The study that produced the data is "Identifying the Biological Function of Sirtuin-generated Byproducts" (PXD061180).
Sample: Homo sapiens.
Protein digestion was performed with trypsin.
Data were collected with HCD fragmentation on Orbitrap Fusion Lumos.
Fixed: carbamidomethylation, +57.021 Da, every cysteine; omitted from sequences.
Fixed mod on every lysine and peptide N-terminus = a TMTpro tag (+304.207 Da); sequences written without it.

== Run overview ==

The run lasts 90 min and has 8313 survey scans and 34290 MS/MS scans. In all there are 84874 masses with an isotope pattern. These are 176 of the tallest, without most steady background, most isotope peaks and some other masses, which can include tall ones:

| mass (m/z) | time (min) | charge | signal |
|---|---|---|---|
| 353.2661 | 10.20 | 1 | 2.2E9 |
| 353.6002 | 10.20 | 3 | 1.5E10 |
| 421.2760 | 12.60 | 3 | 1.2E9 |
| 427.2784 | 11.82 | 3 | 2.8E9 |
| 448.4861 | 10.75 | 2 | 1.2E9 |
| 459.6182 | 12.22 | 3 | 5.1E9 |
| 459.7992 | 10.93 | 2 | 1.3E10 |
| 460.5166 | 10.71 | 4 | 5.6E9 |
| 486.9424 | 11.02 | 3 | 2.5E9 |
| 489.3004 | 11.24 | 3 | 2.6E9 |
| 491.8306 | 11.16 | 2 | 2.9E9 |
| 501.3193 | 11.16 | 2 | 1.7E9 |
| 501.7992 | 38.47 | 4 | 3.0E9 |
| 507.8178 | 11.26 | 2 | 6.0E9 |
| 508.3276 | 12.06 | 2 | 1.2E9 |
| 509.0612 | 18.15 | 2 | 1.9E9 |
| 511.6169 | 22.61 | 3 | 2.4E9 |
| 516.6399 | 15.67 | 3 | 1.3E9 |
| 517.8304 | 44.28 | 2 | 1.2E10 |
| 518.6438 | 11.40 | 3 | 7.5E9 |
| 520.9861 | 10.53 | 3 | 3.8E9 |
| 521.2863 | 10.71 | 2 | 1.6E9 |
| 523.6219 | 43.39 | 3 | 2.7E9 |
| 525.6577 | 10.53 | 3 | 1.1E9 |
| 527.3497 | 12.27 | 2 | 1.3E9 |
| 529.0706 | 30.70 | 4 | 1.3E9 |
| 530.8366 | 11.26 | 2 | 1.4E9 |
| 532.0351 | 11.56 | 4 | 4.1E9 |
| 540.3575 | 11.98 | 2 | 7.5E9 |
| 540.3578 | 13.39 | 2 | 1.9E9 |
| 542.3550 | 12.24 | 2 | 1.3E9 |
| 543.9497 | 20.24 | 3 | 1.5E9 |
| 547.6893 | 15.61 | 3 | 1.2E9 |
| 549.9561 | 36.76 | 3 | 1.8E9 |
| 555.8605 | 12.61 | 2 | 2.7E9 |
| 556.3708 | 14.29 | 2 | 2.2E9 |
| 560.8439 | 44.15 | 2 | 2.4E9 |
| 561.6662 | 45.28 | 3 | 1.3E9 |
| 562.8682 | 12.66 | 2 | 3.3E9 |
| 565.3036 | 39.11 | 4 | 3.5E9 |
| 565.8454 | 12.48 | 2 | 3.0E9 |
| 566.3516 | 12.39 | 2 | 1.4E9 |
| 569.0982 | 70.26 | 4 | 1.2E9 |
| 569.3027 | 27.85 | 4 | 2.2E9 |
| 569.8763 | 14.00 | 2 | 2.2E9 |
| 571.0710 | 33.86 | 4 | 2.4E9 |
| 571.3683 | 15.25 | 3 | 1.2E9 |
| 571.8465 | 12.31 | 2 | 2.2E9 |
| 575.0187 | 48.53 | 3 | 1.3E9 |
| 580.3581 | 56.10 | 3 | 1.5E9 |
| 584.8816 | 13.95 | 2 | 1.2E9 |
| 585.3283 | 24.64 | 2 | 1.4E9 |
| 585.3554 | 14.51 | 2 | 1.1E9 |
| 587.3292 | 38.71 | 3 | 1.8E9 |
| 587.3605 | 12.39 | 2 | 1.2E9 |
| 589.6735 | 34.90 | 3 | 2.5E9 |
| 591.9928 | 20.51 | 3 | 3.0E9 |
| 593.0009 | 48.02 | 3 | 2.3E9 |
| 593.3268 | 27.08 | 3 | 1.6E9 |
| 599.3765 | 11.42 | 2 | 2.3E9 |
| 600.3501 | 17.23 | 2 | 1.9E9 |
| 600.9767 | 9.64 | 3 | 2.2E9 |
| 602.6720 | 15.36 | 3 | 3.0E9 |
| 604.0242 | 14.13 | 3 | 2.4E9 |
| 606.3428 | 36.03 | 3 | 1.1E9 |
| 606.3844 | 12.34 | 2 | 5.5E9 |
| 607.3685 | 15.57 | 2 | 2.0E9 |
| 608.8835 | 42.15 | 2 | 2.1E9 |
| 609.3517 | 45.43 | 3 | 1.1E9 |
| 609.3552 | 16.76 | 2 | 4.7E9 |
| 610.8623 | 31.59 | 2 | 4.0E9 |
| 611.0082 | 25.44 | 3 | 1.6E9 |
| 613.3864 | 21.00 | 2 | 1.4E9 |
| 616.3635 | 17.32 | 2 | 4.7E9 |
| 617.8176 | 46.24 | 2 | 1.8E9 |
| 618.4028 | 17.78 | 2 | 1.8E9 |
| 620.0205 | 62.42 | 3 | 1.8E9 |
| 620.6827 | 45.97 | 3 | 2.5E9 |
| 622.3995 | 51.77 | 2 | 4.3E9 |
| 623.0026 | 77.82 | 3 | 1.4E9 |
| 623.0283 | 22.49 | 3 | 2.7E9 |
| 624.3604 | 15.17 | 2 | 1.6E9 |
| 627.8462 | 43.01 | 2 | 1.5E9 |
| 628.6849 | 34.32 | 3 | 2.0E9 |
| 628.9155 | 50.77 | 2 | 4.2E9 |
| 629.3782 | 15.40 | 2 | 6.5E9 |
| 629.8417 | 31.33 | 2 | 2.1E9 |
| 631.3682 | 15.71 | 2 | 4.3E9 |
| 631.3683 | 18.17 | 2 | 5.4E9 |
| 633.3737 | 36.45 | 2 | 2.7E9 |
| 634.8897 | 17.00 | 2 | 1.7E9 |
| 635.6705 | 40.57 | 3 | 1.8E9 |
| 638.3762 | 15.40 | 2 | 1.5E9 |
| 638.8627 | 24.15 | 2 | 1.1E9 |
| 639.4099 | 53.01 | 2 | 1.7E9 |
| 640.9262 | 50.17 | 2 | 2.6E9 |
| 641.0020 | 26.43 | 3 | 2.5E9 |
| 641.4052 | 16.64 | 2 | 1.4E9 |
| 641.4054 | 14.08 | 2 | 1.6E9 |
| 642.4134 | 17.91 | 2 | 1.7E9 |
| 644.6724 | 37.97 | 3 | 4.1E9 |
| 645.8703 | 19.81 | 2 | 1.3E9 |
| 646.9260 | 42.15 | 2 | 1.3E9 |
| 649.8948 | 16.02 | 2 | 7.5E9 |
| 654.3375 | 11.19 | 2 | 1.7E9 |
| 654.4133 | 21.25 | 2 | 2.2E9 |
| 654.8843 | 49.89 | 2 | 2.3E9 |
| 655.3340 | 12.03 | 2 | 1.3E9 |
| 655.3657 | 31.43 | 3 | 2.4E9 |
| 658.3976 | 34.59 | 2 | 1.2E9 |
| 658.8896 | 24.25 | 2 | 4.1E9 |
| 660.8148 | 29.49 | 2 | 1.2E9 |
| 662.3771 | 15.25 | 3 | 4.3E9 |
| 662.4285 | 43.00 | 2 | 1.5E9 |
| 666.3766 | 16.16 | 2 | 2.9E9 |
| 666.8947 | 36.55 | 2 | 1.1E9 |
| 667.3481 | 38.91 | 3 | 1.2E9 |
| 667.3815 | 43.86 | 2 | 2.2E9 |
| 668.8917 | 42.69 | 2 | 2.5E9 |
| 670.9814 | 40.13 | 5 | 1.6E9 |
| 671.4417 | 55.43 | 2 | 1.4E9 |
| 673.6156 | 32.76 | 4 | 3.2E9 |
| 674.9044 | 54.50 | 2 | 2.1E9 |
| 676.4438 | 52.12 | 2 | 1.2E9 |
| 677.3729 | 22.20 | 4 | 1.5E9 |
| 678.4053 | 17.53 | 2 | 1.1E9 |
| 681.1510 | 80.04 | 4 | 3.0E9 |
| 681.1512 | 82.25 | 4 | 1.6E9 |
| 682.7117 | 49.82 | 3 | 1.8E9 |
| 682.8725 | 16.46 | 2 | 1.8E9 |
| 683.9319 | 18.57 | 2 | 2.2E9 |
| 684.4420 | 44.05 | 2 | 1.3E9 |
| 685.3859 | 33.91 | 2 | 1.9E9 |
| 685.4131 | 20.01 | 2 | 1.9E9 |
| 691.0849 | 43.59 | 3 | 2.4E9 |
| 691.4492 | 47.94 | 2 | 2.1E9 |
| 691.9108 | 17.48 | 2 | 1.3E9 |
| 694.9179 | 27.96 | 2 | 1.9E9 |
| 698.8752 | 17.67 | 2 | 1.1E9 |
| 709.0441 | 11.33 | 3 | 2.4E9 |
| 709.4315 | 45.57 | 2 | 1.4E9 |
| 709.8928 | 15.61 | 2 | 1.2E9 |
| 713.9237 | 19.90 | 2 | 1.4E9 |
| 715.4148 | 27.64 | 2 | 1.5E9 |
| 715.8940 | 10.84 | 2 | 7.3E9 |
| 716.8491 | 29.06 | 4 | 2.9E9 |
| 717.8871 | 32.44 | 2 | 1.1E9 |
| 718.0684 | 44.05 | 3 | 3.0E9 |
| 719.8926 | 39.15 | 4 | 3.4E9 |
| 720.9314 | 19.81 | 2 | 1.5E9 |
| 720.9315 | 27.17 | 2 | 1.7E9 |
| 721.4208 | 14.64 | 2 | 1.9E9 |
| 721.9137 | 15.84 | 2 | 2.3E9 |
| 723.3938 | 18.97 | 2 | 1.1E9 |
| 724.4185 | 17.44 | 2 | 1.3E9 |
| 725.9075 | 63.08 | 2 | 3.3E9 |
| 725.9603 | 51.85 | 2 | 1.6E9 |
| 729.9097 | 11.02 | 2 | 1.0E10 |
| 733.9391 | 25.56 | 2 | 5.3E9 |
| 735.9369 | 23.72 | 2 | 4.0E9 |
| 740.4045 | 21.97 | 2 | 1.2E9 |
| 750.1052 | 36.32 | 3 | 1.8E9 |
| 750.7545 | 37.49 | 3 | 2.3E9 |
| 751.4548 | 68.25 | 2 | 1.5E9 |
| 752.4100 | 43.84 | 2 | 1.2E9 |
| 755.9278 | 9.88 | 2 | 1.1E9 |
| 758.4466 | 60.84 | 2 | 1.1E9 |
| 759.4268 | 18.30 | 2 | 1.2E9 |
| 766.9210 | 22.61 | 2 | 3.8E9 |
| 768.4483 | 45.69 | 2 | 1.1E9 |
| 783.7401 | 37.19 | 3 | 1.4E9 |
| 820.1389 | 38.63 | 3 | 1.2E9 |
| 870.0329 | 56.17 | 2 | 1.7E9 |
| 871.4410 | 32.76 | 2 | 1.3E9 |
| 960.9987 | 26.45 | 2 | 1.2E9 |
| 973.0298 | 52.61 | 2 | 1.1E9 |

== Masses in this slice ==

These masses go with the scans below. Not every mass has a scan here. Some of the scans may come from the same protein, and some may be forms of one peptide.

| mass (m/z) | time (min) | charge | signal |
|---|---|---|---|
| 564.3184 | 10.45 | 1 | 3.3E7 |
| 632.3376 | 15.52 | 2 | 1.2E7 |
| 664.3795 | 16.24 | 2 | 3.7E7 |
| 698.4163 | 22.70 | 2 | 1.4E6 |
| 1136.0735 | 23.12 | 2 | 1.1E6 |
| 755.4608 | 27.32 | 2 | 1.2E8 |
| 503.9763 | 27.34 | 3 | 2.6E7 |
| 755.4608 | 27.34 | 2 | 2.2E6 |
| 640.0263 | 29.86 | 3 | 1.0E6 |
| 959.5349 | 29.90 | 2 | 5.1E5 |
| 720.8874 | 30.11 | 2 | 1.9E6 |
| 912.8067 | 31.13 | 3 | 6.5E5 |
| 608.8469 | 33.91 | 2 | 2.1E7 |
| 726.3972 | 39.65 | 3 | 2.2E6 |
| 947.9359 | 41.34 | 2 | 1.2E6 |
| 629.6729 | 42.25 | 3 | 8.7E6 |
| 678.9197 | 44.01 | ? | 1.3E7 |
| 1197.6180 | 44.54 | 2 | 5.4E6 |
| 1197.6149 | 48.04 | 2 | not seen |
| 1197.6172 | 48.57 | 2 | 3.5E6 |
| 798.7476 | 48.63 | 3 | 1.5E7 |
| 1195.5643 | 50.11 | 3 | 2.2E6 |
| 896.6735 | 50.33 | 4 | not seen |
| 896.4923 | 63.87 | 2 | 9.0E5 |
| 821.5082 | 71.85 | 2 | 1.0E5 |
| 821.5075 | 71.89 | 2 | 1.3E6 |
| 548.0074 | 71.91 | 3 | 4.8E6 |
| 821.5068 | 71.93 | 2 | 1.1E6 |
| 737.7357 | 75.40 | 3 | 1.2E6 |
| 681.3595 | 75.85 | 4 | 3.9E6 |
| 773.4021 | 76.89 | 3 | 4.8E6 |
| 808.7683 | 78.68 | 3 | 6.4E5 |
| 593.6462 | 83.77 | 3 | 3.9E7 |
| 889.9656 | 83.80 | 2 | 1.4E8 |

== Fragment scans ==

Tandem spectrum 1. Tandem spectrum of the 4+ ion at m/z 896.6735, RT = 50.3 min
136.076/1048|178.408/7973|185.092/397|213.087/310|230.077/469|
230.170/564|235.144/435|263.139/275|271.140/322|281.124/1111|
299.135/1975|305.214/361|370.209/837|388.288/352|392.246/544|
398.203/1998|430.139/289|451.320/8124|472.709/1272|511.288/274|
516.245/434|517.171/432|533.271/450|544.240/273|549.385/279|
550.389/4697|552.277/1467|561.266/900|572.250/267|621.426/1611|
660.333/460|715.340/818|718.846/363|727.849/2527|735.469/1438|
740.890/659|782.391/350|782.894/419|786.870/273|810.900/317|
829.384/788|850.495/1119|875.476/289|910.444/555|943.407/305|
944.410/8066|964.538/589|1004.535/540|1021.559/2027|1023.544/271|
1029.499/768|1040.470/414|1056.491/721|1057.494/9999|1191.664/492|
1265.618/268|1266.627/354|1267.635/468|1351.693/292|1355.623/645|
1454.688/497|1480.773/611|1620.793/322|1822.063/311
Interpretation: SCYNDLPSNVYVCSGPDCGLGNDNAVK (prob. 0.99)
Peak labels: 451.320 y1; 550.389 y2; 621.426 y3; 735.469 y4; 850.495 y5; 964.538 y6; 1021.559 y7; 511.288 y7^2; 1191.664 y9; 1351.693 y10; 782.391 y12^2; 1620.793 y13; 810.900 y13^2; 392.246 b1; 552.277 b2; 715.340 b3; 829.384 b4; 944.410 b5; 1057.494 b6; 1355.623 b9; 1454.688 b10; 1004.535 y7-NH3; 1056.491 y17-H2O^2; 1040.470 b6-NH3; 1029.499 a6; 185.092 internal-PS; 213.087 internal-PD; 230.077 internal-ND; 235.144 internal-VY-CO; 263.139 internal-VY; 281.124 internal-PSN-H2O; 299.135 internal-PSN; 398.203 internal-PSNV; 430.139 internal-GPDC; 561.266 internal-PSNVY; 660.333 internal-PSNVYV; 136.076 immonium Y; 305.214 intact tag; 782.894 y12^2 iso1

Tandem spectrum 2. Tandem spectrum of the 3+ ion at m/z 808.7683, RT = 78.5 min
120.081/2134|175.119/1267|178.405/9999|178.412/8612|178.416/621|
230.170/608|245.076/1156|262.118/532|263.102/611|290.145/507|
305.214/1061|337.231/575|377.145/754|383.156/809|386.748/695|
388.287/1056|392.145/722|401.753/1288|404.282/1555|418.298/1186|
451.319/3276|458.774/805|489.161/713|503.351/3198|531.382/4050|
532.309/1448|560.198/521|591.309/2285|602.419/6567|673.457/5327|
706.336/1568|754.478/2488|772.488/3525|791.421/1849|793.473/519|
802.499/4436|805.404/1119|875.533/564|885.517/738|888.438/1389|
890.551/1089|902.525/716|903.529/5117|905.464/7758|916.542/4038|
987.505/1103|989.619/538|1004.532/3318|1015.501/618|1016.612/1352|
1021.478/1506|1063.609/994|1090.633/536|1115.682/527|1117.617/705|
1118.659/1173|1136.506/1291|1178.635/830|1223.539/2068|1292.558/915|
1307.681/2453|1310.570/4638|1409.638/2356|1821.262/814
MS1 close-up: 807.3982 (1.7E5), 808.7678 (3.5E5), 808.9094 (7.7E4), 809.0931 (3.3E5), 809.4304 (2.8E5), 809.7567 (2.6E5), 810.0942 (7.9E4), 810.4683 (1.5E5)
Interpretation: VVVAENFDEIVNN[Ammonia-loss]ENK (prob. 0.35); else VVVAENFDEIVNNEN[Ammonia-loss]K (prob. 0.35); else VVVAENFDEIVN[Ammonia-loss]NENK (prob. 0.05)
The site of the modification is ambiguous.
Peak labels under the best match: 451.319 y1; 791.421 y4; 905.464 y5; 1004.532 y6; 1117.617 y7; 404.282 b1; 503.351 b2; 602.419 b3; 673.457 b4; 802.499 b5; 916.542 b6; 1063.609 b7; 1178.635 b8; 1307.681 b9; 888.438 y5-NH3; 987.505 y6-NH3; 377.145 internal-NFD; 392.145 internal-FDE; 120.081 immonium F; 305.214 intact tag

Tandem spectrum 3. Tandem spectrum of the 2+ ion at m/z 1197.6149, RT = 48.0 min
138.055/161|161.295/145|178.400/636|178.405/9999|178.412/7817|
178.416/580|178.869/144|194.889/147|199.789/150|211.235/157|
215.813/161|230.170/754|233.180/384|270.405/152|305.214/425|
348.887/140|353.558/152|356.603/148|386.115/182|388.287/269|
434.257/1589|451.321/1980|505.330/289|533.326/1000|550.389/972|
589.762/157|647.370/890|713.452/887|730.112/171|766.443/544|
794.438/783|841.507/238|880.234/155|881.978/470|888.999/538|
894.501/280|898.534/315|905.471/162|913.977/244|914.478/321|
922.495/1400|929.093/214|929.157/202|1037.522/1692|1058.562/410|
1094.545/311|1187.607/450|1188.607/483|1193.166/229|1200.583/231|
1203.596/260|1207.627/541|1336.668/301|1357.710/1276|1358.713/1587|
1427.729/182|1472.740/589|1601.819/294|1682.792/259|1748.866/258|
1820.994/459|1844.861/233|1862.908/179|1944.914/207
Interpretation: EVNFQDGIDCGGAYIK (prob. 0.99)
Peak labels: 451.321 y1; 1187.607 y8; 1357.710 y10; 1472.740 y11; 434.257 b1; 533.326 b2; 647.370 b3; 794.438 b4; 922.495 b5; 1037.522 b6; 1094.545 b7; 1207.627 b8; 905.471 b5-NH3; 505.330 a2; 766.443 a4; 894.501 a5; 1188.607 prec-H2O^2; 305.214 intact tag; 1358.713 y10 iso1

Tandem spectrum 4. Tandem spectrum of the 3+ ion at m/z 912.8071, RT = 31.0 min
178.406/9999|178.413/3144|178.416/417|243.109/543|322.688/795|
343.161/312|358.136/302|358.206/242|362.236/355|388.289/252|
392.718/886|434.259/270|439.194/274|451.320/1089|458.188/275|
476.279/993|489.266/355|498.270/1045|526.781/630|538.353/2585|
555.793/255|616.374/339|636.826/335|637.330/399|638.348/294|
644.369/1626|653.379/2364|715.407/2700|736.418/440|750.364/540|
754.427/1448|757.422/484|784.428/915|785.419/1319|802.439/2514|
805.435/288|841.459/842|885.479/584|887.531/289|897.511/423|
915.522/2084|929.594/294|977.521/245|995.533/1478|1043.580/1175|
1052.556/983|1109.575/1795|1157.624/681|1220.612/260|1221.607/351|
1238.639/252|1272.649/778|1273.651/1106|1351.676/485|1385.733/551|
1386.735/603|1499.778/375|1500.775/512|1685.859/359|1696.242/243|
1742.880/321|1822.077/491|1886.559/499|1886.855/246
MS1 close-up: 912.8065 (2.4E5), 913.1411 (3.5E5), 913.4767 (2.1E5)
Interpretation: GGGPAASLQNDLNQGGPGSTN[Deamidated]SK (prob. 0.99)
Peak labels: 451.320 y1; 538.353 y2; 653.379 y3; 754.427 y4; 841.459 y5; 995.533 y7; 498.270 y7^2; 1052.556 y8; 526.781 y8^2; 1109.575 y9; 1351.676 y11; 362.236 b1; 476.279 b3; 644.369 b5; 715.407 b6; 802.439 b7; 915.522 b8; 1043.580 b9; 1157.624 b10; 1272.649 b11; 1385.733 b12; 1499.778 b13; 736.418 y4-H2O; 977.521 y7-H2O; 489.266 y7-H2O^2; 1220.612 y10-NH3; 784.428 b7-H2O; 897.511 b8-H2O; 616.374 a5; 887.531 a8; 243.109 internal-QN; 343.161 internal-NDL; 358.136 internal-QND; 458.188 internal-PGSTN[Deamidated]; 1221.607 y10-NH3 iso1; 1273.651 b11 iso1; 1386.735 b12 iso1; 1500.775 b13 iso1

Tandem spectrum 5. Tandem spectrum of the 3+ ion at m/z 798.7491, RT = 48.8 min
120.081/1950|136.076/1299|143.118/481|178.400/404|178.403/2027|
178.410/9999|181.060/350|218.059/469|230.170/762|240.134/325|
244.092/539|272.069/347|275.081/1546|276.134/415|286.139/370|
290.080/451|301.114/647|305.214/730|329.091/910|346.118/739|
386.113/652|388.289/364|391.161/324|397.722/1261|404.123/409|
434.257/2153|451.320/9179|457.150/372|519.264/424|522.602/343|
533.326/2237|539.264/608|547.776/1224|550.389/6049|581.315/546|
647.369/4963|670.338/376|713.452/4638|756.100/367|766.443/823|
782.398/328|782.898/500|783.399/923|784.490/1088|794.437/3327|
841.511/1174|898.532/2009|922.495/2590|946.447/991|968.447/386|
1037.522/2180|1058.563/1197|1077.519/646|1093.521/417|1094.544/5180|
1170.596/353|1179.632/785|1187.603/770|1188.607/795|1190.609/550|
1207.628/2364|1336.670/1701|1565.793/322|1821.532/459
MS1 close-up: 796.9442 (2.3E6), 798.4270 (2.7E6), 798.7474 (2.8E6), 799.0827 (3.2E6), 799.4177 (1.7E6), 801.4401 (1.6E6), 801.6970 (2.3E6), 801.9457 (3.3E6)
Same neutral mass as scan 3, at another charge. Recurring here: scan 3's b3, b4, b5, b6, b7, b8, y1 and y8.
Interpretation: EVNFQDGIDCGGAYIK (prob. 0.98)
Peak labels: 451.320 y1; 1187.603 y8; 434.257 b1; 533.326 b2; 647.369 b3; 794.437 b4; 922.495 b5; 1037.522 b6; 1094.544 b7; 1207.628 b8; 1077.519 b7-NH3; 1190.609 b8-NH3; 766.443 a4; 1179.632 a8; 218.059 internal-CG; 244.092 internal-QD; 275.081 internal-CGG; 276.134 internal-FQ; 286.139 internal-DGI; 301.114 internal-QDG; 346.118 internal-CGGA; 391.161 internal-FQD; 120.081 immonium F; 136.076 immonium Y; 305.214 intact tag; 1188.607 y8 iso1

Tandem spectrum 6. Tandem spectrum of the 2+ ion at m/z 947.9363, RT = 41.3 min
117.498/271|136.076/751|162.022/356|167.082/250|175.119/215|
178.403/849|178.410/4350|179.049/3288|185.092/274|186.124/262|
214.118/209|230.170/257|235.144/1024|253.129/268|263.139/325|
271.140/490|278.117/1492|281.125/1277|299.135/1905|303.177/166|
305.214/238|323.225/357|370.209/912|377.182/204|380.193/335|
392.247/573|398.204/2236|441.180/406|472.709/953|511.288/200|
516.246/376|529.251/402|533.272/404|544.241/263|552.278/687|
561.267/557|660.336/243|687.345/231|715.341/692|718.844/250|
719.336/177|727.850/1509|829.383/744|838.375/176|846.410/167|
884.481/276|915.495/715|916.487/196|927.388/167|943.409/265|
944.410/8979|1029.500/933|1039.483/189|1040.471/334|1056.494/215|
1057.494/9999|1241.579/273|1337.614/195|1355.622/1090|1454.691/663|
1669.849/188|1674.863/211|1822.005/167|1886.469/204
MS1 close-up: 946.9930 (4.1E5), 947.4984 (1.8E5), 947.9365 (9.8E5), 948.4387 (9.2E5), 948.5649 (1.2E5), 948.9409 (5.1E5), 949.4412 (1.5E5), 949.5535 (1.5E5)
Relative to scan 1, the neutral mass is about 1688.81 Da lighter. Recurring here: that scan's b1, b2, b3, b4, b5, b6, b9 and b10.
Interpretation: SCYNDLPSNVYVC (prob. 0.99)
Peak labels: 179.049 y1; 278.117 y2; 441.180 y3; 838.375 y7; 392.247 b1; 552.278 b2; 715.341 b3; 829.383 b4; 944.410 b5; 1057.494 b6; 1241.579 b8; 1355.622 b9; 1454.691 b10; 927.388 b5-NH3; 1039.483 b6-H2O; 1040.471 b6-NH3; 1337.614 b9-H2O; 687.345 a3; 1029.500 a6; 167.082 internal-PS-H2O; 185.092 internal-PS; 186.124 internal-NV-CO; 214.118 internal-NV; 235.144 internal-VY-CO; 263.139 internal-VY; 281.125 internal-PSN-H2O; 299.135 internal-PSN; 377.182 internal-NVY; 398.204 internal-PSNV; 561.267 internal-PSNVY; 660.336 internal-PSNVYV; 136.076 immonium Y; 305.214 intact tag

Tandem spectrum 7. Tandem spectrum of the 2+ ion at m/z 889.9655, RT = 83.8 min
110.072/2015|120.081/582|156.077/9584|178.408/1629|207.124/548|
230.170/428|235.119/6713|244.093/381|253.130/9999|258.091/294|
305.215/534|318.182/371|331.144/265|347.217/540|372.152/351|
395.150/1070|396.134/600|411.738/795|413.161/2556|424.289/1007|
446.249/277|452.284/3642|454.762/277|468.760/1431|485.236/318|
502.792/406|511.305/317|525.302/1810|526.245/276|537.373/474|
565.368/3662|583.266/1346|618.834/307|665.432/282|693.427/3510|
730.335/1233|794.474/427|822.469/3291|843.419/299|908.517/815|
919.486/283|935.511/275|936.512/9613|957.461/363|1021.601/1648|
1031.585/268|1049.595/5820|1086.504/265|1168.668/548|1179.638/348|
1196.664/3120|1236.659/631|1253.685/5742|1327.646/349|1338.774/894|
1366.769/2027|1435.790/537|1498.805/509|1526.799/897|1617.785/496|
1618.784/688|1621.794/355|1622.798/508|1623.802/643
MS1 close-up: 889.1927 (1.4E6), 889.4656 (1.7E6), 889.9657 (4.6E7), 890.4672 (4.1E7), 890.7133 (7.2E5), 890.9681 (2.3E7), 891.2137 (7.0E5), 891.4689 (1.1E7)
Interpretation: FIQENIFGICPH (prob. 0.99)
Peak labels: 156.077 y1; 253.130 y2; 413.161 y3; 526.245 y4; 583.266 y5; 730.335 y6; 843.419 y7; 957.461 y8; 1086.504 y9; 1327.646 y11; 452.284 b1; 565.368 b2; 693.427 b3; 822.469 b4; 936.512 b5; 1049.595 b6; 1196.664 b7; 1253.685 b8; 1366.769 b9; 1526.799 b10; 235.119 y2-H2O; 395.150 y3-H2O; 919.486 b5-NH3; 1031.585 b6-H2O; 1179.638 b7-NH3; 1236.659 b8-NH3; 424.289 a1; 537.373 a2; 665.432 a3; 794.474 a4; 908.517 a5; 1021.601 a6; 1168.668 a7; 1338.774 a9; 1498.805 a10; 244.093 internal-EN; 258.091 internal-CP; 318.182 internal-IFG; 331.144 internal-GIC; 372.152 internal-QEN; 485.236 internal-IQEN; 110.072 immonium H; 120.081 immonium F; 305.215 intact tag

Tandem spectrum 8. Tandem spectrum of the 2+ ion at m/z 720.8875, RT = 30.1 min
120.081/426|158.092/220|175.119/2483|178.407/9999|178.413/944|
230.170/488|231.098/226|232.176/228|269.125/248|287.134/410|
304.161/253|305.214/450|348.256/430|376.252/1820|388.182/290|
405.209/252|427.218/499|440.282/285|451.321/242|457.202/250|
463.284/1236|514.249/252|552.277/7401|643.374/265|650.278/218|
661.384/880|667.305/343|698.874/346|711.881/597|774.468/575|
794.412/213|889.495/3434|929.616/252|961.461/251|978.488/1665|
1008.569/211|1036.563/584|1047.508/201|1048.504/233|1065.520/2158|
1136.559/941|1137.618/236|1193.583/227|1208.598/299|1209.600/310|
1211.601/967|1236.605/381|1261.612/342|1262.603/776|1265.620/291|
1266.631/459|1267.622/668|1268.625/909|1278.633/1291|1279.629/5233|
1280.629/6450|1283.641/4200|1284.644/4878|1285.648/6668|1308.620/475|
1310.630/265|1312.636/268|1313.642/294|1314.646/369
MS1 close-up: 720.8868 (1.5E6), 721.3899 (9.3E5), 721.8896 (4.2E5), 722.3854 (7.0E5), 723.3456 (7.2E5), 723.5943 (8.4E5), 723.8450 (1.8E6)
Interpretation: ASPTLDFTER (prob. 0.99)
Peak labels: 175.119 y1; 304.161 y2; 405.209 y3; 552.277 y4; 667.305 y5; 978.488 y8; 1065.520 y9; 376.252 b1; 463.284 b2; 661.384 b4; 774.468 b5; 889.495 b6; 1036.563 b7; 1137.618 b8; 158.092 y1-NH3; 287.134 y2-NH3; 388.182 y3-NH3; 650.278 y5-NH3; 961.461 y8-NH3; 1047.508 y9-H2O; 1048.504 y9-NH3; 643.374 b4-H2O; 348.256 a1; 1008.569 a7; 711.881 prec-H2O^2; 427.218 internal-PTLD; 120.081 immonium F; 305.214 intact tag

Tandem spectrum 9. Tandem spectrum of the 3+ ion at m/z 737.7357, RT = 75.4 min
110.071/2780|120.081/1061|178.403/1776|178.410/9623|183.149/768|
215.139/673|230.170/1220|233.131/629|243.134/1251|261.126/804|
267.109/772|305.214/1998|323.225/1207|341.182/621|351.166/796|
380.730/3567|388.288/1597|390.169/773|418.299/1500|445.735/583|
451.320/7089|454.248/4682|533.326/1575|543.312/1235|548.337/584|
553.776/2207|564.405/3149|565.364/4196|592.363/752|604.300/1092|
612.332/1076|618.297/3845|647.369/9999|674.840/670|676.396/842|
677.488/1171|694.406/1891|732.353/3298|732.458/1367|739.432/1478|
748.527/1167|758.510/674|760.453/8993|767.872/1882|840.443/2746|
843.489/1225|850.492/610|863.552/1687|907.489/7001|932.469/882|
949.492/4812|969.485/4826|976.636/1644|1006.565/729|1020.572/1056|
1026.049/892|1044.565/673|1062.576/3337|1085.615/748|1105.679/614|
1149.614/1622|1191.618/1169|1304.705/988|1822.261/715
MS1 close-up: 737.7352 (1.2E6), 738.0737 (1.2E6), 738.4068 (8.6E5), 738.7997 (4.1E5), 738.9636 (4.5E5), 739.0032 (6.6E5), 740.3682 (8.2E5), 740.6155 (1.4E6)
Interpretation: LDNLM[Oxidation]LELDGT[Dehydrated]ENK (prob. 0.45); else LDNLM[Oxidation]LELD[Dehydrated]GTENK (prob. 0.40)
The site of the modification is ambiguous.
Peak labels under the best match: 451.320 y1; 565.364 y2; 694.406 y3; 949.492 y6; 1062.576 y7; 1191.618 y8; 1304.705 y9; 418.299 b1; 533.326 b2; 647.369 b3; 760.453 b4; 907.489 b5; 1020.572 b6; 1149.614 b7; 548.337 y2-NH3; 676.396 y3-H2O; 932.469 y6-NH3; 1044.565 y7-H2O; 843.489 b5-CH4SO; 1085.615 b7-CH4SO; 732.458 a4; 215.139 internal-LE-CO; 233.131 internal-LM[Oxidation]-CO; 243.134 internal-LE; 261.126 internal-LM[Oxidation]; 390.169 internal-M[Oxidation]LE; 305.214 intact tag

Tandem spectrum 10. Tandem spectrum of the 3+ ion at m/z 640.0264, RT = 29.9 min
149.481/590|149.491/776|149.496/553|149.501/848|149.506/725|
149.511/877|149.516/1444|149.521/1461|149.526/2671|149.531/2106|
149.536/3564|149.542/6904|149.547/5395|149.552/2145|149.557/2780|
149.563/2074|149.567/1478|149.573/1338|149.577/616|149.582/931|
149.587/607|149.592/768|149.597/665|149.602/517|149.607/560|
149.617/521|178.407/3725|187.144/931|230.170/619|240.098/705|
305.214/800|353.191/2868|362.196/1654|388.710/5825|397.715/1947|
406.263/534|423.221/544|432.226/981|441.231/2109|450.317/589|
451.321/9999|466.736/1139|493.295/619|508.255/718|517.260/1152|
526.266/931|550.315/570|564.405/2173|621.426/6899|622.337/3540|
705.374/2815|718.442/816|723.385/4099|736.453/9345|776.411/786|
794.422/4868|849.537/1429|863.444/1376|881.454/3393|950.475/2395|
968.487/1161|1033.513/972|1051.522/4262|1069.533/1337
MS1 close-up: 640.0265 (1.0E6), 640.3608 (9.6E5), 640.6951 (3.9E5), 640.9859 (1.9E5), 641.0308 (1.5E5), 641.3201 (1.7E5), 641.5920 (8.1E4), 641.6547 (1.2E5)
Interpretation: TSETASSTIDGLK (prob. 0.99)
Peak labels: 451.321 y1; 564.405 y2; 621.426 y3; 736.453 y4; 849.537 y5; 406.263 b1; 493.295 b2; 622.337 b3; 723.385 b4; 794.422 b5; 881.454 b6; 968.487 b7; 1069.533 b8; 718.442 y4-H2O; 705.374 b4-H2O; 776.411 b5-H2O; 863.444 b6-H2O; 950.475 b7-H2O; 1051.522 b8-H2O; 305.214 intact tag

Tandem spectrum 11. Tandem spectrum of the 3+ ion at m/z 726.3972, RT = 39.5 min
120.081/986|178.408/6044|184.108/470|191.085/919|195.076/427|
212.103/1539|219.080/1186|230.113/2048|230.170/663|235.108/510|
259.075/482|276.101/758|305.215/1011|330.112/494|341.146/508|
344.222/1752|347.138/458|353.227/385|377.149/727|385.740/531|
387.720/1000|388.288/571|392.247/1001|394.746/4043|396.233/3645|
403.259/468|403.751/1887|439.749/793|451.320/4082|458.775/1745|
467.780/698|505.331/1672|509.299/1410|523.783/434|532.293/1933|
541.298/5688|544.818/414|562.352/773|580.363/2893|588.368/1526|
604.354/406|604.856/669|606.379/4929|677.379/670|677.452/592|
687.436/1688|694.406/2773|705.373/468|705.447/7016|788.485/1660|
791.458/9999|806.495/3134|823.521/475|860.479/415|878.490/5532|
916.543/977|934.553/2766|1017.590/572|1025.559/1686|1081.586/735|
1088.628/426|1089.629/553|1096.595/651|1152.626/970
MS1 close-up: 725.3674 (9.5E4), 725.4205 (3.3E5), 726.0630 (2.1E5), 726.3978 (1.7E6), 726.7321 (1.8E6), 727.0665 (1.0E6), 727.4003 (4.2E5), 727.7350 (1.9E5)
Interpretation: SLTVTQM[Oxidation]AFSPNEK (prob. 0.99)
Peak labels: 451.320 y1; 580.363 y2; 694.406 y3; 791.458 y4; 396.233 y4^2; 878.490 y5; 439.749 y5^2; 1025.559 y6; 1096.595 y7; 392.247 b1; 505.331 b2; 606.379 b3; 705.447 b4; 806.495 b5; 934.553 b6; 1081.586 b7; 1152.626 b8; 562.352 y2-H2O; 677.379 y3-NH3; 387.720 y4-NH3^2; 860.479 y5-H2O; 588.368 b3-H2O; 687.436 b4-H2O; 788.485 b5-H2O; 916.543 b6-H2O; 1017.590 b7-CH4SO; 1088.628 b8-CH4SO; 677.452 a4; 184.108 internal-PN-CO; 191.085 internal-M[Oxidation]A-CO; 212.103 internal-PN; 219.080 internal-M[Oxidation]A; 230.113 internal-TQ; 235.108 internal-FS; 276.101 internal-QM[Oxidation]; 341.146 internal-PNE; 347.138 internal-QM[Oxidation]A; 377.149 internal-TQM[Oxidation]; 120.081 immonium F; 305.215 intact tag; 1089.629 b8-CH4SO iso1

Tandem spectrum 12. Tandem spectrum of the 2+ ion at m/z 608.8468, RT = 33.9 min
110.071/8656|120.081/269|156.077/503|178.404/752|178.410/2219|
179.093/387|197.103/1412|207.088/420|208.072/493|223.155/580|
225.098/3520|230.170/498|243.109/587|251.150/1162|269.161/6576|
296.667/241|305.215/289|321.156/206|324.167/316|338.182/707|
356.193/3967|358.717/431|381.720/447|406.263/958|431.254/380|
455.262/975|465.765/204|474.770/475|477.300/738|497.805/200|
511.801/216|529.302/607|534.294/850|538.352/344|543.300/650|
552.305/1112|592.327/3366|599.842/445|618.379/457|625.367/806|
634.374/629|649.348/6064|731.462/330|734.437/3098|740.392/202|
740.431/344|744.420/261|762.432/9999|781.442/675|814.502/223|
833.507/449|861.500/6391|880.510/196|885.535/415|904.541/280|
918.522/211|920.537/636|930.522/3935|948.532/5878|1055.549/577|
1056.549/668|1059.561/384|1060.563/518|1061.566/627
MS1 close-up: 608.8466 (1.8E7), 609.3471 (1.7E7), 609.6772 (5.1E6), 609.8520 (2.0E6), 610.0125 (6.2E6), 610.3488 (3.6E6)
Interpretation: TADGIVSHL (prob. 0.99)
Peak labels: 269.161 y2; 356.193 y3; 455.262 y4; 625.367 y6; 740.392 y7; 406.263 b1; 477.300 b2; 592.327 b3; 649.348 b4; 762.432 b5; 861.500 b6; 948.532 b7; 543.300 b8^2; 251.150 y2-H2O; 338.182 y3-H2O; 744.420 b5-H2O; 930.522 b7-H2O; 534.294 b8-H2O^2; 734.437 a5; 833.507 a6; 920.537 a7; 599.842 prec-H2O^2; 197.103 internal-SH-CO; 207.088 internal-SH-H2O; 225.098 internal-SH; 324.167 internal-VSH; 110.071 immonium H; 305.215 intact tag

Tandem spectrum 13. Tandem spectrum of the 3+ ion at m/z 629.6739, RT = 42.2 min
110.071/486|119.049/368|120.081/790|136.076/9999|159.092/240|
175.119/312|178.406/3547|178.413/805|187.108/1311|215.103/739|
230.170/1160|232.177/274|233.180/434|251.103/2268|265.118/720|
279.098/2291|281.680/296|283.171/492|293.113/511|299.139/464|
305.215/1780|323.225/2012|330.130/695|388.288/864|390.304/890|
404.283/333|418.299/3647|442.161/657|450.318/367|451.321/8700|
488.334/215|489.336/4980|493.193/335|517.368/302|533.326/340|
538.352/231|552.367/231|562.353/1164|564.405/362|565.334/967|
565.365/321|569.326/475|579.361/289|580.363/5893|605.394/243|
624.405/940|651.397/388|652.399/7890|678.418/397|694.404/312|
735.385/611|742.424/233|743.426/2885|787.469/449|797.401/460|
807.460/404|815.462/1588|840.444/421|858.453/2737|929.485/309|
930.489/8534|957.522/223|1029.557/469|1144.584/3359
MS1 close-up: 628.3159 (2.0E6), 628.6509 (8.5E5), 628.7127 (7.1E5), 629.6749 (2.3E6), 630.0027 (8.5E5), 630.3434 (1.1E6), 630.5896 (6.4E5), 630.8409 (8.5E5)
Interpretation: IAYYDVDYEK (prob. 0.99)
Peak labels: 451.321 y1; 580.363 y2; 743.426 y3; 858.453 y4; 957.522 y5; 418.299 b1; 489.336 b2; 652.399 b3; 815.462 b4; 930.489 b5; 1029.557 b6; 1144.584 b7; 562.353 y2-H2O; 281.680 y2-H2O^2; 840.444 y4-H2O; 390.304 a1; 624.405 a3; 787.469 a4; 187.108 internal-DV-CO; 215.103 internal-DV; 251.103 internal-YD-CO; 265.118 internal-YE-CO; 279.098 internal-YD; 293.113 internal-YE; 330.130 internal-DVD; 442.161 internal-YYD; 493.193 internal-YDVD; 136.076 immonium Y; 305.215 intact tag

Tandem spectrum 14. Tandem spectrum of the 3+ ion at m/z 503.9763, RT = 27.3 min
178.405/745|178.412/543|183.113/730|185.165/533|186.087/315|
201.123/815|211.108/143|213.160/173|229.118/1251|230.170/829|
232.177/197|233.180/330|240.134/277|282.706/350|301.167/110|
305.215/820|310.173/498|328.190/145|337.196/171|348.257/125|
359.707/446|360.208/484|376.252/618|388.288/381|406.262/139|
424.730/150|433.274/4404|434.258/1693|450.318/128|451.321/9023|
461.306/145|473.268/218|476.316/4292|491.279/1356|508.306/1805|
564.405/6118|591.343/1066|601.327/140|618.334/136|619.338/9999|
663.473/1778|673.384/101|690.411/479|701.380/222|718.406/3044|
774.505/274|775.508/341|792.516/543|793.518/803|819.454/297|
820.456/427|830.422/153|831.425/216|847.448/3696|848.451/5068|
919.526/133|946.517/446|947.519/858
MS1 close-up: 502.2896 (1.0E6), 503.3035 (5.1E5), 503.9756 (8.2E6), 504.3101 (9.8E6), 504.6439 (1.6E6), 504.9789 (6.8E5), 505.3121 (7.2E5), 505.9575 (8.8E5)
Interpretation: EGQVEVLK (prob. 0.99)
Peak labels: 451.321 y1; 564.405 y2; 282.706 y2^2; 663.473 y3; 792.516 y4; 434.258 b1; 491.279 b2; 619.338 b3; 718.406 b4; 847.448 b5; 946.517 b6; 774.505 y4-H2O; 473.268 b2-H2O; 601.327 b3-H2O; 701.380 b4-NH3; 830.422 b5-NH3; 406.262 a1; 591.343 a3; 690.411 a4; 819.454 a5; 185.165 internal-VL-CO; 186.087 internal-GQ; 201.123 internal-VE-CO; 211.108 internal-VE-H2O; 213.160 internal-VL; 229.118 internal-VE; 328.190 internal-VEV; 305.215 intact tag

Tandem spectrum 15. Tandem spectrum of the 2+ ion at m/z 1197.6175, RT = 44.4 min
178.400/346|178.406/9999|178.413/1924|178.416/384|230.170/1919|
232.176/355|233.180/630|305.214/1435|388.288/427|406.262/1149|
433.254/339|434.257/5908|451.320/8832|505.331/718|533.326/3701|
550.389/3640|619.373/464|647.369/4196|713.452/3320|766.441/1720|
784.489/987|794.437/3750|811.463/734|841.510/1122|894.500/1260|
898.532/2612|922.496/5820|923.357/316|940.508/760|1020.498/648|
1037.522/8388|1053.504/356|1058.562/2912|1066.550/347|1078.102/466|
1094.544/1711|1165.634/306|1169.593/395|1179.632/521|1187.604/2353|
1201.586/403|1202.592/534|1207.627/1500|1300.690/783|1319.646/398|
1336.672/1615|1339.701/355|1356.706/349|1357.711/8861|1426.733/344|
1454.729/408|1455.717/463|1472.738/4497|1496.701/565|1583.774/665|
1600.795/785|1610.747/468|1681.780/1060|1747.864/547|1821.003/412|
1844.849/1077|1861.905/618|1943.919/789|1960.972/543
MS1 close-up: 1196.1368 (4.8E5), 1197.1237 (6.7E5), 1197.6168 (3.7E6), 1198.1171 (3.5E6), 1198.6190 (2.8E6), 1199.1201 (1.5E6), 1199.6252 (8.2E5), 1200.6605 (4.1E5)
The same neutral mass as scan 5, at another charge, but 4 min earlier. The peaks in common include that scan's b3, b4, b5, b6, b7, b8, y1 and y8.
Interpretation: EVNFQDGIDCGGAYIK (prob. 0.85); else EVNFQDGIDCGAGYIK (prob. 0.15)
The peaks leave doubt about the order of one residue pair.
Peak labels under the best match: 451.320 y1; 1187.604 y8; 1300.690 y9; 1357.711 y10; 1472.738 y11; 1600.795 y12; 1747.864 y13; 1861.905 y14; 1960.972 y15; 434.257 b1; 533.326 b2; 647.369 b3; 794.437 b4; 922.496 b5; 1037.522 b6; 1094.544 b7; 1207.627 b8; 1943.919 b15; 1169.593 y8-H2O; 1339.701 y10-H2O; 1454.729 y11-H2O; 1455.717 y11-NH3; 1583.774 y12-NH3; 1020.498 b6-NH3; 406.262 a1; 505.331 a2; 619.373 a3; 766.441 a4; 894.500 a5; 1066.550 a7; 1179.632 a8; 305.214 intact tag

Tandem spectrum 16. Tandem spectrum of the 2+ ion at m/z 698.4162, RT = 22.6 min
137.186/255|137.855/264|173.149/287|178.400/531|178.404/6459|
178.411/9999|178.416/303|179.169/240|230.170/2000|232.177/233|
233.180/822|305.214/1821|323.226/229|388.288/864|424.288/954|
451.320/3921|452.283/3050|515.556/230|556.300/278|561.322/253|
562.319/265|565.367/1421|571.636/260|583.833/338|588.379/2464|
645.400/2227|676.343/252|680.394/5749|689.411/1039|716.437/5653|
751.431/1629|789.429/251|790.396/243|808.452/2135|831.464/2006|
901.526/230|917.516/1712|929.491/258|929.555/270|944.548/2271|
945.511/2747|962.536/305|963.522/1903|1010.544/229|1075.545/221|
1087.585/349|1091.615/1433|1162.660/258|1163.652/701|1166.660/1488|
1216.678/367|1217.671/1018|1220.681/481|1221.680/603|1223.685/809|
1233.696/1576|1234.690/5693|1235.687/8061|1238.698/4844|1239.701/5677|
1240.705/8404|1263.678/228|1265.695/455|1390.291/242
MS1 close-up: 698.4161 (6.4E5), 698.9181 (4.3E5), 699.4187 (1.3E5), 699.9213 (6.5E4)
Interpretation: FLDAGHK (prob. 0.99)
Peak labels: 451.320 y1; 588.379 y2; 645.400 y3; 716.437 y4; 831.464 y5; 944.548 y6; 452.283 b1; 565.367 b2; 680.394 b3; 751.431 b4; 808.452 b5; 945.511 b6; 424.288 a1; 917.516 a6; 689.411 prec-H2O^2; 305.214 intact tag

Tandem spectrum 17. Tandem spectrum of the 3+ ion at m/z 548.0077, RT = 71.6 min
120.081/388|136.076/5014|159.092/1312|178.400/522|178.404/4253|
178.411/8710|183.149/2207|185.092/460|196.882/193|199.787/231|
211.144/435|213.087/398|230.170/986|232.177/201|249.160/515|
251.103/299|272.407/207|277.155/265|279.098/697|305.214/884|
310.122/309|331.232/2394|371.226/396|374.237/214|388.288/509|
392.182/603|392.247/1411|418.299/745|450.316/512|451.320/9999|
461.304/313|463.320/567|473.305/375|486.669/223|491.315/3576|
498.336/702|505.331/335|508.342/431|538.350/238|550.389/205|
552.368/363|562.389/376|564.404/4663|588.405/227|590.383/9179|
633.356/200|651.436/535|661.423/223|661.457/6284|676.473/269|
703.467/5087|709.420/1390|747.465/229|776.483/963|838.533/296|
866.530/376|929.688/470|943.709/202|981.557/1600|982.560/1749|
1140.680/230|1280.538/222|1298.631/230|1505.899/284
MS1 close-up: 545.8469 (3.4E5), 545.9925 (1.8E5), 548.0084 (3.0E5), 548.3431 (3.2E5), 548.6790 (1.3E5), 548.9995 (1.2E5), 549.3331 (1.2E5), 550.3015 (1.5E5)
Interpretation: SVVLYDPLK (prob. 0.99)
Peak labels: 451.320 y1; 564.404 y2; 661.457 y3; 331.232 y3^2; 776.483 y4; 392.247 b1; 491.315 b2; 590.383 b3; 703.467 b4; 866.530 b5; 981.557 b6; 473.305 b2-H2O; 463.320 a2; 562.389 a3; 838.533 a5; 183.149 internal-PL-CO; 185.092 internal-DP-CO; 211.144 internal-PL; 213.087 internal-DP; 249.160 internal-LY-CO; 251.103 internal-YD-CO; 277.155 internal-LY; 279.098 internal-YD; 392.182 internal-LYD; 136.076 immonium Y; 305.214 intact tag; 982.560 b6 iso1

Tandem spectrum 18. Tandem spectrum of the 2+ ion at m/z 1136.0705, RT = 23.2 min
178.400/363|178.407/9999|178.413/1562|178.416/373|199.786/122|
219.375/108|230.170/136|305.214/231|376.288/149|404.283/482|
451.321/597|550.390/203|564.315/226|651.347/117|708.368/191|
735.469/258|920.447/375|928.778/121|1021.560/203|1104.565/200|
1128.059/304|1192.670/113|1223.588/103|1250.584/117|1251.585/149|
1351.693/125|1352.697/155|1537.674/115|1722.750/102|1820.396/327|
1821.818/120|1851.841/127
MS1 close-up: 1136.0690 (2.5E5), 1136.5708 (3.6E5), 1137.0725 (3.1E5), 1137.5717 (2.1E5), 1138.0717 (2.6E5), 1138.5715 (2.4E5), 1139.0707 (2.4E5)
Compared with scan 1, this peptide measures about 1312.54 Da lighter. Shared peaks include that scan's y1, y2, y4, y7 and y10.
Interpretation: VCSGPDCGLGNDNAVK (prob. 0.99)
Peak labels: 451.321 y1; 550.390 y2; 735.469 y4; 1021.560 y7; 1351.693 y10; 404.283 b1; 564.315 b2; 651.347 b3; 708.368 b4; 920.447 b6; 1250.584 b9; 376.288 a1; 305.214 intact tag; 1251.585 b9 iso1; 1352.697 y10 iso1

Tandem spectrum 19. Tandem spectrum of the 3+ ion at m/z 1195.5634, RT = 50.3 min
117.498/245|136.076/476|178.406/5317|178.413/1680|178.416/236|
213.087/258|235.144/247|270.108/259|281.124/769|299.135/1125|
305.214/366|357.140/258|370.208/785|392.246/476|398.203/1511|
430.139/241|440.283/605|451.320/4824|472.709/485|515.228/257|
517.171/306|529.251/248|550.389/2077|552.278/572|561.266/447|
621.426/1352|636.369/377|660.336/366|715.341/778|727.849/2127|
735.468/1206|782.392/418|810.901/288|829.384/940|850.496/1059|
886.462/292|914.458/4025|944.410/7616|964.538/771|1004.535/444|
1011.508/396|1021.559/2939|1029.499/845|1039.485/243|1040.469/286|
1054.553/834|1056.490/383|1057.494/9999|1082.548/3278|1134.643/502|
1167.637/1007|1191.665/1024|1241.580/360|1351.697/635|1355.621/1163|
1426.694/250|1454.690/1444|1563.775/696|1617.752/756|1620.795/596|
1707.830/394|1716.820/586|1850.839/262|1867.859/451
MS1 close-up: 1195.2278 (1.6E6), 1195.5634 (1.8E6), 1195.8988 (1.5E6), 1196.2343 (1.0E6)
Interpretation: SCYNDLPSNVYVCSGPDCGLGNDNAVK via the M+1 peak (prob. 0.99)
Peak labels: 451.320 y1; 550.389 y2; 621.426 y3; 735.468 y4; 850.496 y5; 964.538 y6; 1021.559 y7; 1134.643 y8; 1191.665 y9; 1351.697 y10; 1563.775 y12; 782.392 y12^2; 1620.795 y13; 810.901 y13^2; 1707.830 y14; 1867.859 y15; 392.246 b1; 552.278 b2; 715.341 b3; 829.384 b4; 944.410 b5; 1057.494 b6; 1241.580 b8; 1355.621 b9; 1454.690 b10; 1617.752 b11; 1716.820 b12; 1004.535 y7-NH3; 1850.839 y15-NH3; 1056.490 y17-H2O^2; 1039.485 b6-H2O; 1040.469 b6-NH3; 1029.499 a6; 1426.694 a10; 213.087 internal-PD; 270.108 internal-GPD; 281.124 internal-PSN-H2O; 299.135 internal-PSN; 357.140 internal-SGPD; 398.203 internal-PSNV; 430.139 internal-GPDC; 561.266 internal-PSNVY; 660.336 internal-PSNVYV; 136.076 immonium Y; 305.214 intact tag

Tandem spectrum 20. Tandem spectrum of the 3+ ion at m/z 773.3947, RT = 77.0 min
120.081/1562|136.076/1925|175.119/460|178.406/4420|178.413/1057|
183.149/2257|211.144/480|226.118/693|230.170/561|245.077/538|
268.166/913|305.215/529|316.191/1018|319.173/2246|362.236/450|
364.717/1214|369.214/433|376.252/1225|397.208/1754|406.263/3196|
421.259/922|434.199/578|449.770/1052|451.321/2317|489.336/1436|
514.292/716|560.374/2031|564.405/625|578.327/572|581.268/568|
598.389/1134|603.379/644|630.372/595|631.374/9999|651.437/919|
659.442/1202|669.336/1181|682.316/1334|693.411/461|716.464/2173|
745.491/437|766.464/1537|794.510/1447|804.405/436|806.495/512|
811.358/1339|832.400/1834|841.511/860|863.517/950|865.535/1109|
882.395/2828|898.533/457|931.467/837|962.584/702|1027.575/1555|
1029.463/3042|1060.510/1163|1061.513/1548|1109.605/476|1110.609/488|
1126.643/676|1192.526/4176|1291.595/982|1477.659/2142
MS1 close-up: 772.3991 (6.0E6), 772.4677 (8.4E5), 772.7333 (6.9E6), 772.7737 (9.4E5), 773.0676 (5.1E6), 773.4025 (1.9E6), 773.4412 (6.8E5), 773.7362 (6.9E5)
Interpretation: TPQPIGEVYFAETFDSGR (prob. 0.99)
Peak labels: 175.119 y1; 319.173 y3; 434.199 y4; 581.268 y5; 682.316 y6; 811.358 y7; 882.395 y8; 1029.463 y9; 1192.526 y10; 1291.595 y11; 1477.659 y13; 406.263 b1; 631.374 b3; 841.511 b5; 898.533 b6; 1027.575 b7; 1126.643 b8; 603.379 a3; 183.149 internal-PI-CO; 211.144 internal-PI; 226.118 internal-PQ; 268.166 internal-PIG; 397.208 internal-PIGE; 120.081 immonium F; 136.076 immonium Y; 305.215 intact tag

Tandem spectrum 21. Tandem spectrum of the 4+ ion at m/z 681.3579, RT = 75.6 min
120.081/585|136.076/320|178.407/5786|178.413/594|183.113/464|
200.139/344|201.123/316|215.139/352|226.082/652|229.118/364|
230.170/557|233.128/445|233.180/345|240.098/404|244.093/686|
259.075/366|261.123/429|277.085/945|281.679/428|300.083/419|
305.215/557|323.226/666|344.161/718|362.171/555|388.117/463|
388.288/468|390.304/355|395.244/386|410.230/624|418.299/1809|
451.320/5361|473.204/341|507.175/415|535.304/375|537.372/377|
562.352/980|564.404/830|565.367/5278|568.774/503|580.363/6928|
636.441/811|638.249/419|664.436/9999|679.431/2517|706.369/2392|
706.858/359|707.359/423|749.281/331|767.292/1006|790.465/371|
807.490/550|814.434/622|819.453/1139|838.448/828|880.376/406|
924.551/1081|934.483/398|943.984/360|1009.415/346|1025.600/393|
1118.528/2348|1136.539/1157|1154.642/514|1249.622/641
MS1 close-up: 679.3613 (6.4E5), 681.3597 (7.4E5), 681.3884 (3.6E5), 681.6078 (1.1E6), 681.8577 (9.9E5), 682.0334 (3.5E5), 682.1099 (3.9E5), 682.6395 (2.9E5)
Interpretation: LFVPYTEM[Oxidation]EIENEQVEK (prob. 0.99)
Peak labels: 451.320 y1; 580.363 y2; 679.431 y3; 807.490 y4; 418.299 b1; 565.367 b2; 664.436 b3; 924.551 b5; 1025.600 b6; 1154.642 b7; 562.352 y2-H2O; 281.679 y2-H2O^2; 790.465 y4-NH3; 395.244 y4-H2O^2; 390.304 a1; 537.372 a2; 636.441 a3; 201.123 internal-VE-CO; 226.082 internal-EN-H2O; 229.118 internal-VE; 233.128 internal-PY-CO; 244.093 internal-EN; 259.075 internal-EM[Oxidation]-H2O; 261.123 internal-PY; 277.085 internal-EM[Oxidation]; 344.161 internal-PYT-H2O; 362.171 internal-PYT; 507.175 internal-TEM[Oxidation]E; 638.249 internal-PYTEM[Oxidation]; 767.292 internal-PYTEM[Oxidation]E; 120.081 immonium F; 136.076 immonium Y; 305.215 intact tag

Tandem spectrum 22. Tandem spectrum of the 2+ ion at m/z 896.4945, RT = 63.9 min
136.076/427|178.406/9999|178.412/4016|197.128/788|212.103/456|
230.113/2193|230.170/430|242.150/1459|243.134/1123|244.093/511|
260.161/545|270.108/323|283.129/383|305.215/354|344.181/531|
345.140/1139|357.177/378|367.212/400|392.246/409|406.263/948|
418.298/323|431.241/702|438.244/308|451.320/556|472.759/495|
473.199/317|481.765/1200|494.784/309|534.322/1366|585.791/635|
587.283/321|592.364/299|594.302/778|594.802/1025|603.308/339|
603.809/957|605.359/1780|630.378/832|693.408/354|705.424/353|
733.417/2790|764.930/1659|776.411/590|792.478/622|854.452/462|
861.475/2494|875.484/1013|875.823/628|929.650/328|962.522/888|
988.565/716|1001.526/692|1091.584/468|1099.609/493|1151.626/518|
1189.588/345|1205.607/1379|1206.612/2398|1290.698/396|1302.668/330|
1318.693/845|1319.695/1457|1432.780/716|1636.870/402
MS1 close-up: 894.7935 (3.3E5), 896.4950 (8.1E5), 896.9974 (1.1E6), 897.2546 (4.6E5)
Interpretation: TQAQQTQDLLTQL (prob. 0.99)
Peak labels: 260.161 y2; 406.263 b1; 534.322 b2; 605.359 b3; 733.417 b4; 861.475 b5; 962.522 b6; 1205.607 b8; 1318.693 b9; 242.150 y2-H2O; 243.134 y2-NH3; 344.181 y3-NH3; 705.424 a4; 1290.698 a9; 345.140 internal-TQD; 357.177 internal-QDL; 473.199 internal-QTQD; 305.215 intact tag

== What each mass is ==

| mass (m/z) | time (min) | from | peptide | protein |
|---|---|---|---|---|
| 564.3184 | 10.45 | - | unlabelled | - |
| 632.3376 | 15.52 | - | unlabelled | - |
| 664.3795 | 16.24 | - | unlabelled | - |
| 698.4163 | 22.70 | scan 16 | FLDAGHK | PDIA3 |
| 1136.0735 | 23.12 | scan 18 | VCSGPDCGLGNDNAVK | CHM |
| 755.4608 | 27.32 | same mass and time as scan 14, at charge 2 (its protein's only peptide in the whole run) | EGQVEVLK | CAVIN1 (rests on one peptide) |
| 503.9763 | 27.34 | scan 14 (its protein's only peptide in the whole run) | EGQVEVLK | CAVIN1 (rests on one peptide) |
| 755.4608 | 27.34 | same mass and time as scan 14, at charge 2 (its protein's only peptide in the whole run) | EGQVEVLK | CAVIN1 (rests on one peptide) |
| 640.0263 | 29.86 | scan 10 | TSETASSTIDGLK | CHM |
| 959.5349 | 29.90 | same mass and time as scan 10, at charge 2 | TSETASSTIDGLK | CHM |
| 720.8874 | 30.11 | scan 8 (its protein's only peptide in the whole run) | ASPTLDFTER | SYNJ1 (rests on one peptide) |
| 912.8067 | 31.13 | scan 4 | GGGPAASLQNDLNQGGPGSTN[Deamidated]SK | ZFYVE19 |
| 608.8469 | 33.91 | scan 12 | TADGIVSHL | PDIA3 |
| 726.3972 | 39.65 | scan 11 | SLTVTQM[Oxidation]AFSPNEK | ELP2 |
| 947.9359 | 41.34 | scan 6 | SCYNDLPSNVYVC | CHM |
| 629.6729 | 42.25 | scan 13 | IAYYDVDYEK | PDIA3 |
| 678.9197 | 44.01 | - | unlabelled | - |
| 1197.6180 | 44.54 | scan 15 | EVNFQDGIDCGGAYIK | CLGN |
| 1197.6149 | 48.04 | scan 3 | EVNFQDGIDCGGAYIK | CLGN |
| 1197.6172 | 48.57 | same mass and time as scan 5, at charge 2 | EVNFQDGIDCGGAYIK | CLGN |
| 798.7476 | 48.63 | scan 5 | EVNFQDGIDCGGAYIK | CLGN |
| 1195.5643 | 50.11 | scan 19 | SCYNDLPSNVYVCSGPDCGLGNDNAVK via the M+1 peak | CHM |
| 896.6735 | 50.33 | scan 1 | SCYNDLPSNVYVCSGPDCGLGNDNAVK | CHM |
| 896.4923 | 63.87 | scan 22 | TQAQQTQDLLTQL | ZFYVE19 |
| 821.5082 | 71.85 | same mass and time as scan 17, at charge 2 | SVVLYDPLK | ELP2 |
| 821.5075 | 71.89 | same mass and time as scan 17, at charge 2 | SVVLYDPLK | ELP2 |
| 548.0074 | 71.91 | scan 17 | SVVLYDPLK | ELP2 |
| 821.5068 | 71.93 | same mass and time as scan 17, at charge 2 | SVVLYDPLK | ELP2 |
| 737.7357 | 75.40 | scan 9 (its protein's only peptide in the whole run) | LDNLM[Oxidation]LELDGT[Dehydrated]ENK (site uncertain) | ENO2 (rests on one peptide) |
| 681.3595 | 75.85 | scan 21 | LFVPYTEM[Oxidation]EIENEQVEK | CHM |
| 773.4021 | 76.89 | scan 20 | TPQPIGEVYFAETFDSGR | CLGN |
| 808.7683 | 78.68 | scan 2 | VVVAENFDEIVNN[Ammonia-loss]ENK (only a guess) | PDIA3, if the peptide is right |
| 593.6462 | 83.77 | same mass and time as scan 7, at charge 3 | FIQENIFGICPH | PDIA3 |
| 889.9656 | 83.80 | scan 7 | FIQENIFGICPH | PDIA3 |

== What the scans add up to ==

- Scans 1, 6, 10, 18, 19 and 21: 5 peptides of Rab proteins geranylgeranyltransferase component A 1 (CHM, P24386). These scans cover residues 344-356, 527-543 and 563-589 of its 653 residues.
- Scans 3, 5, 15 and 20: 2 peptides of Calmegin (CLGN, O14967). These scans cover residues 53-70 and 142-157 of its 610 residues.
- Scans 4 and 22: 2 peptides of Abscission/NoCut checkpoint regulator (ZFYVE19, Q96K21). These scans cover residues 248-260 and 272-294 of its 471 residues.
- Scans 7, 12, 13 and 16: 4 peptides of Protein disulfide-isomerase A3 (PDIA3, P30101). These scans cover residues 120-128, 235-246, 262-271 and 290-296 of its 505 residues. Scan 2 may belong here too.
- Scans 11 and 17: 2 peptides of Elongator complex protein 2 (ELP2, Q6IA86). These scans cover residues 39-47 and 614-627 of its 826 residues.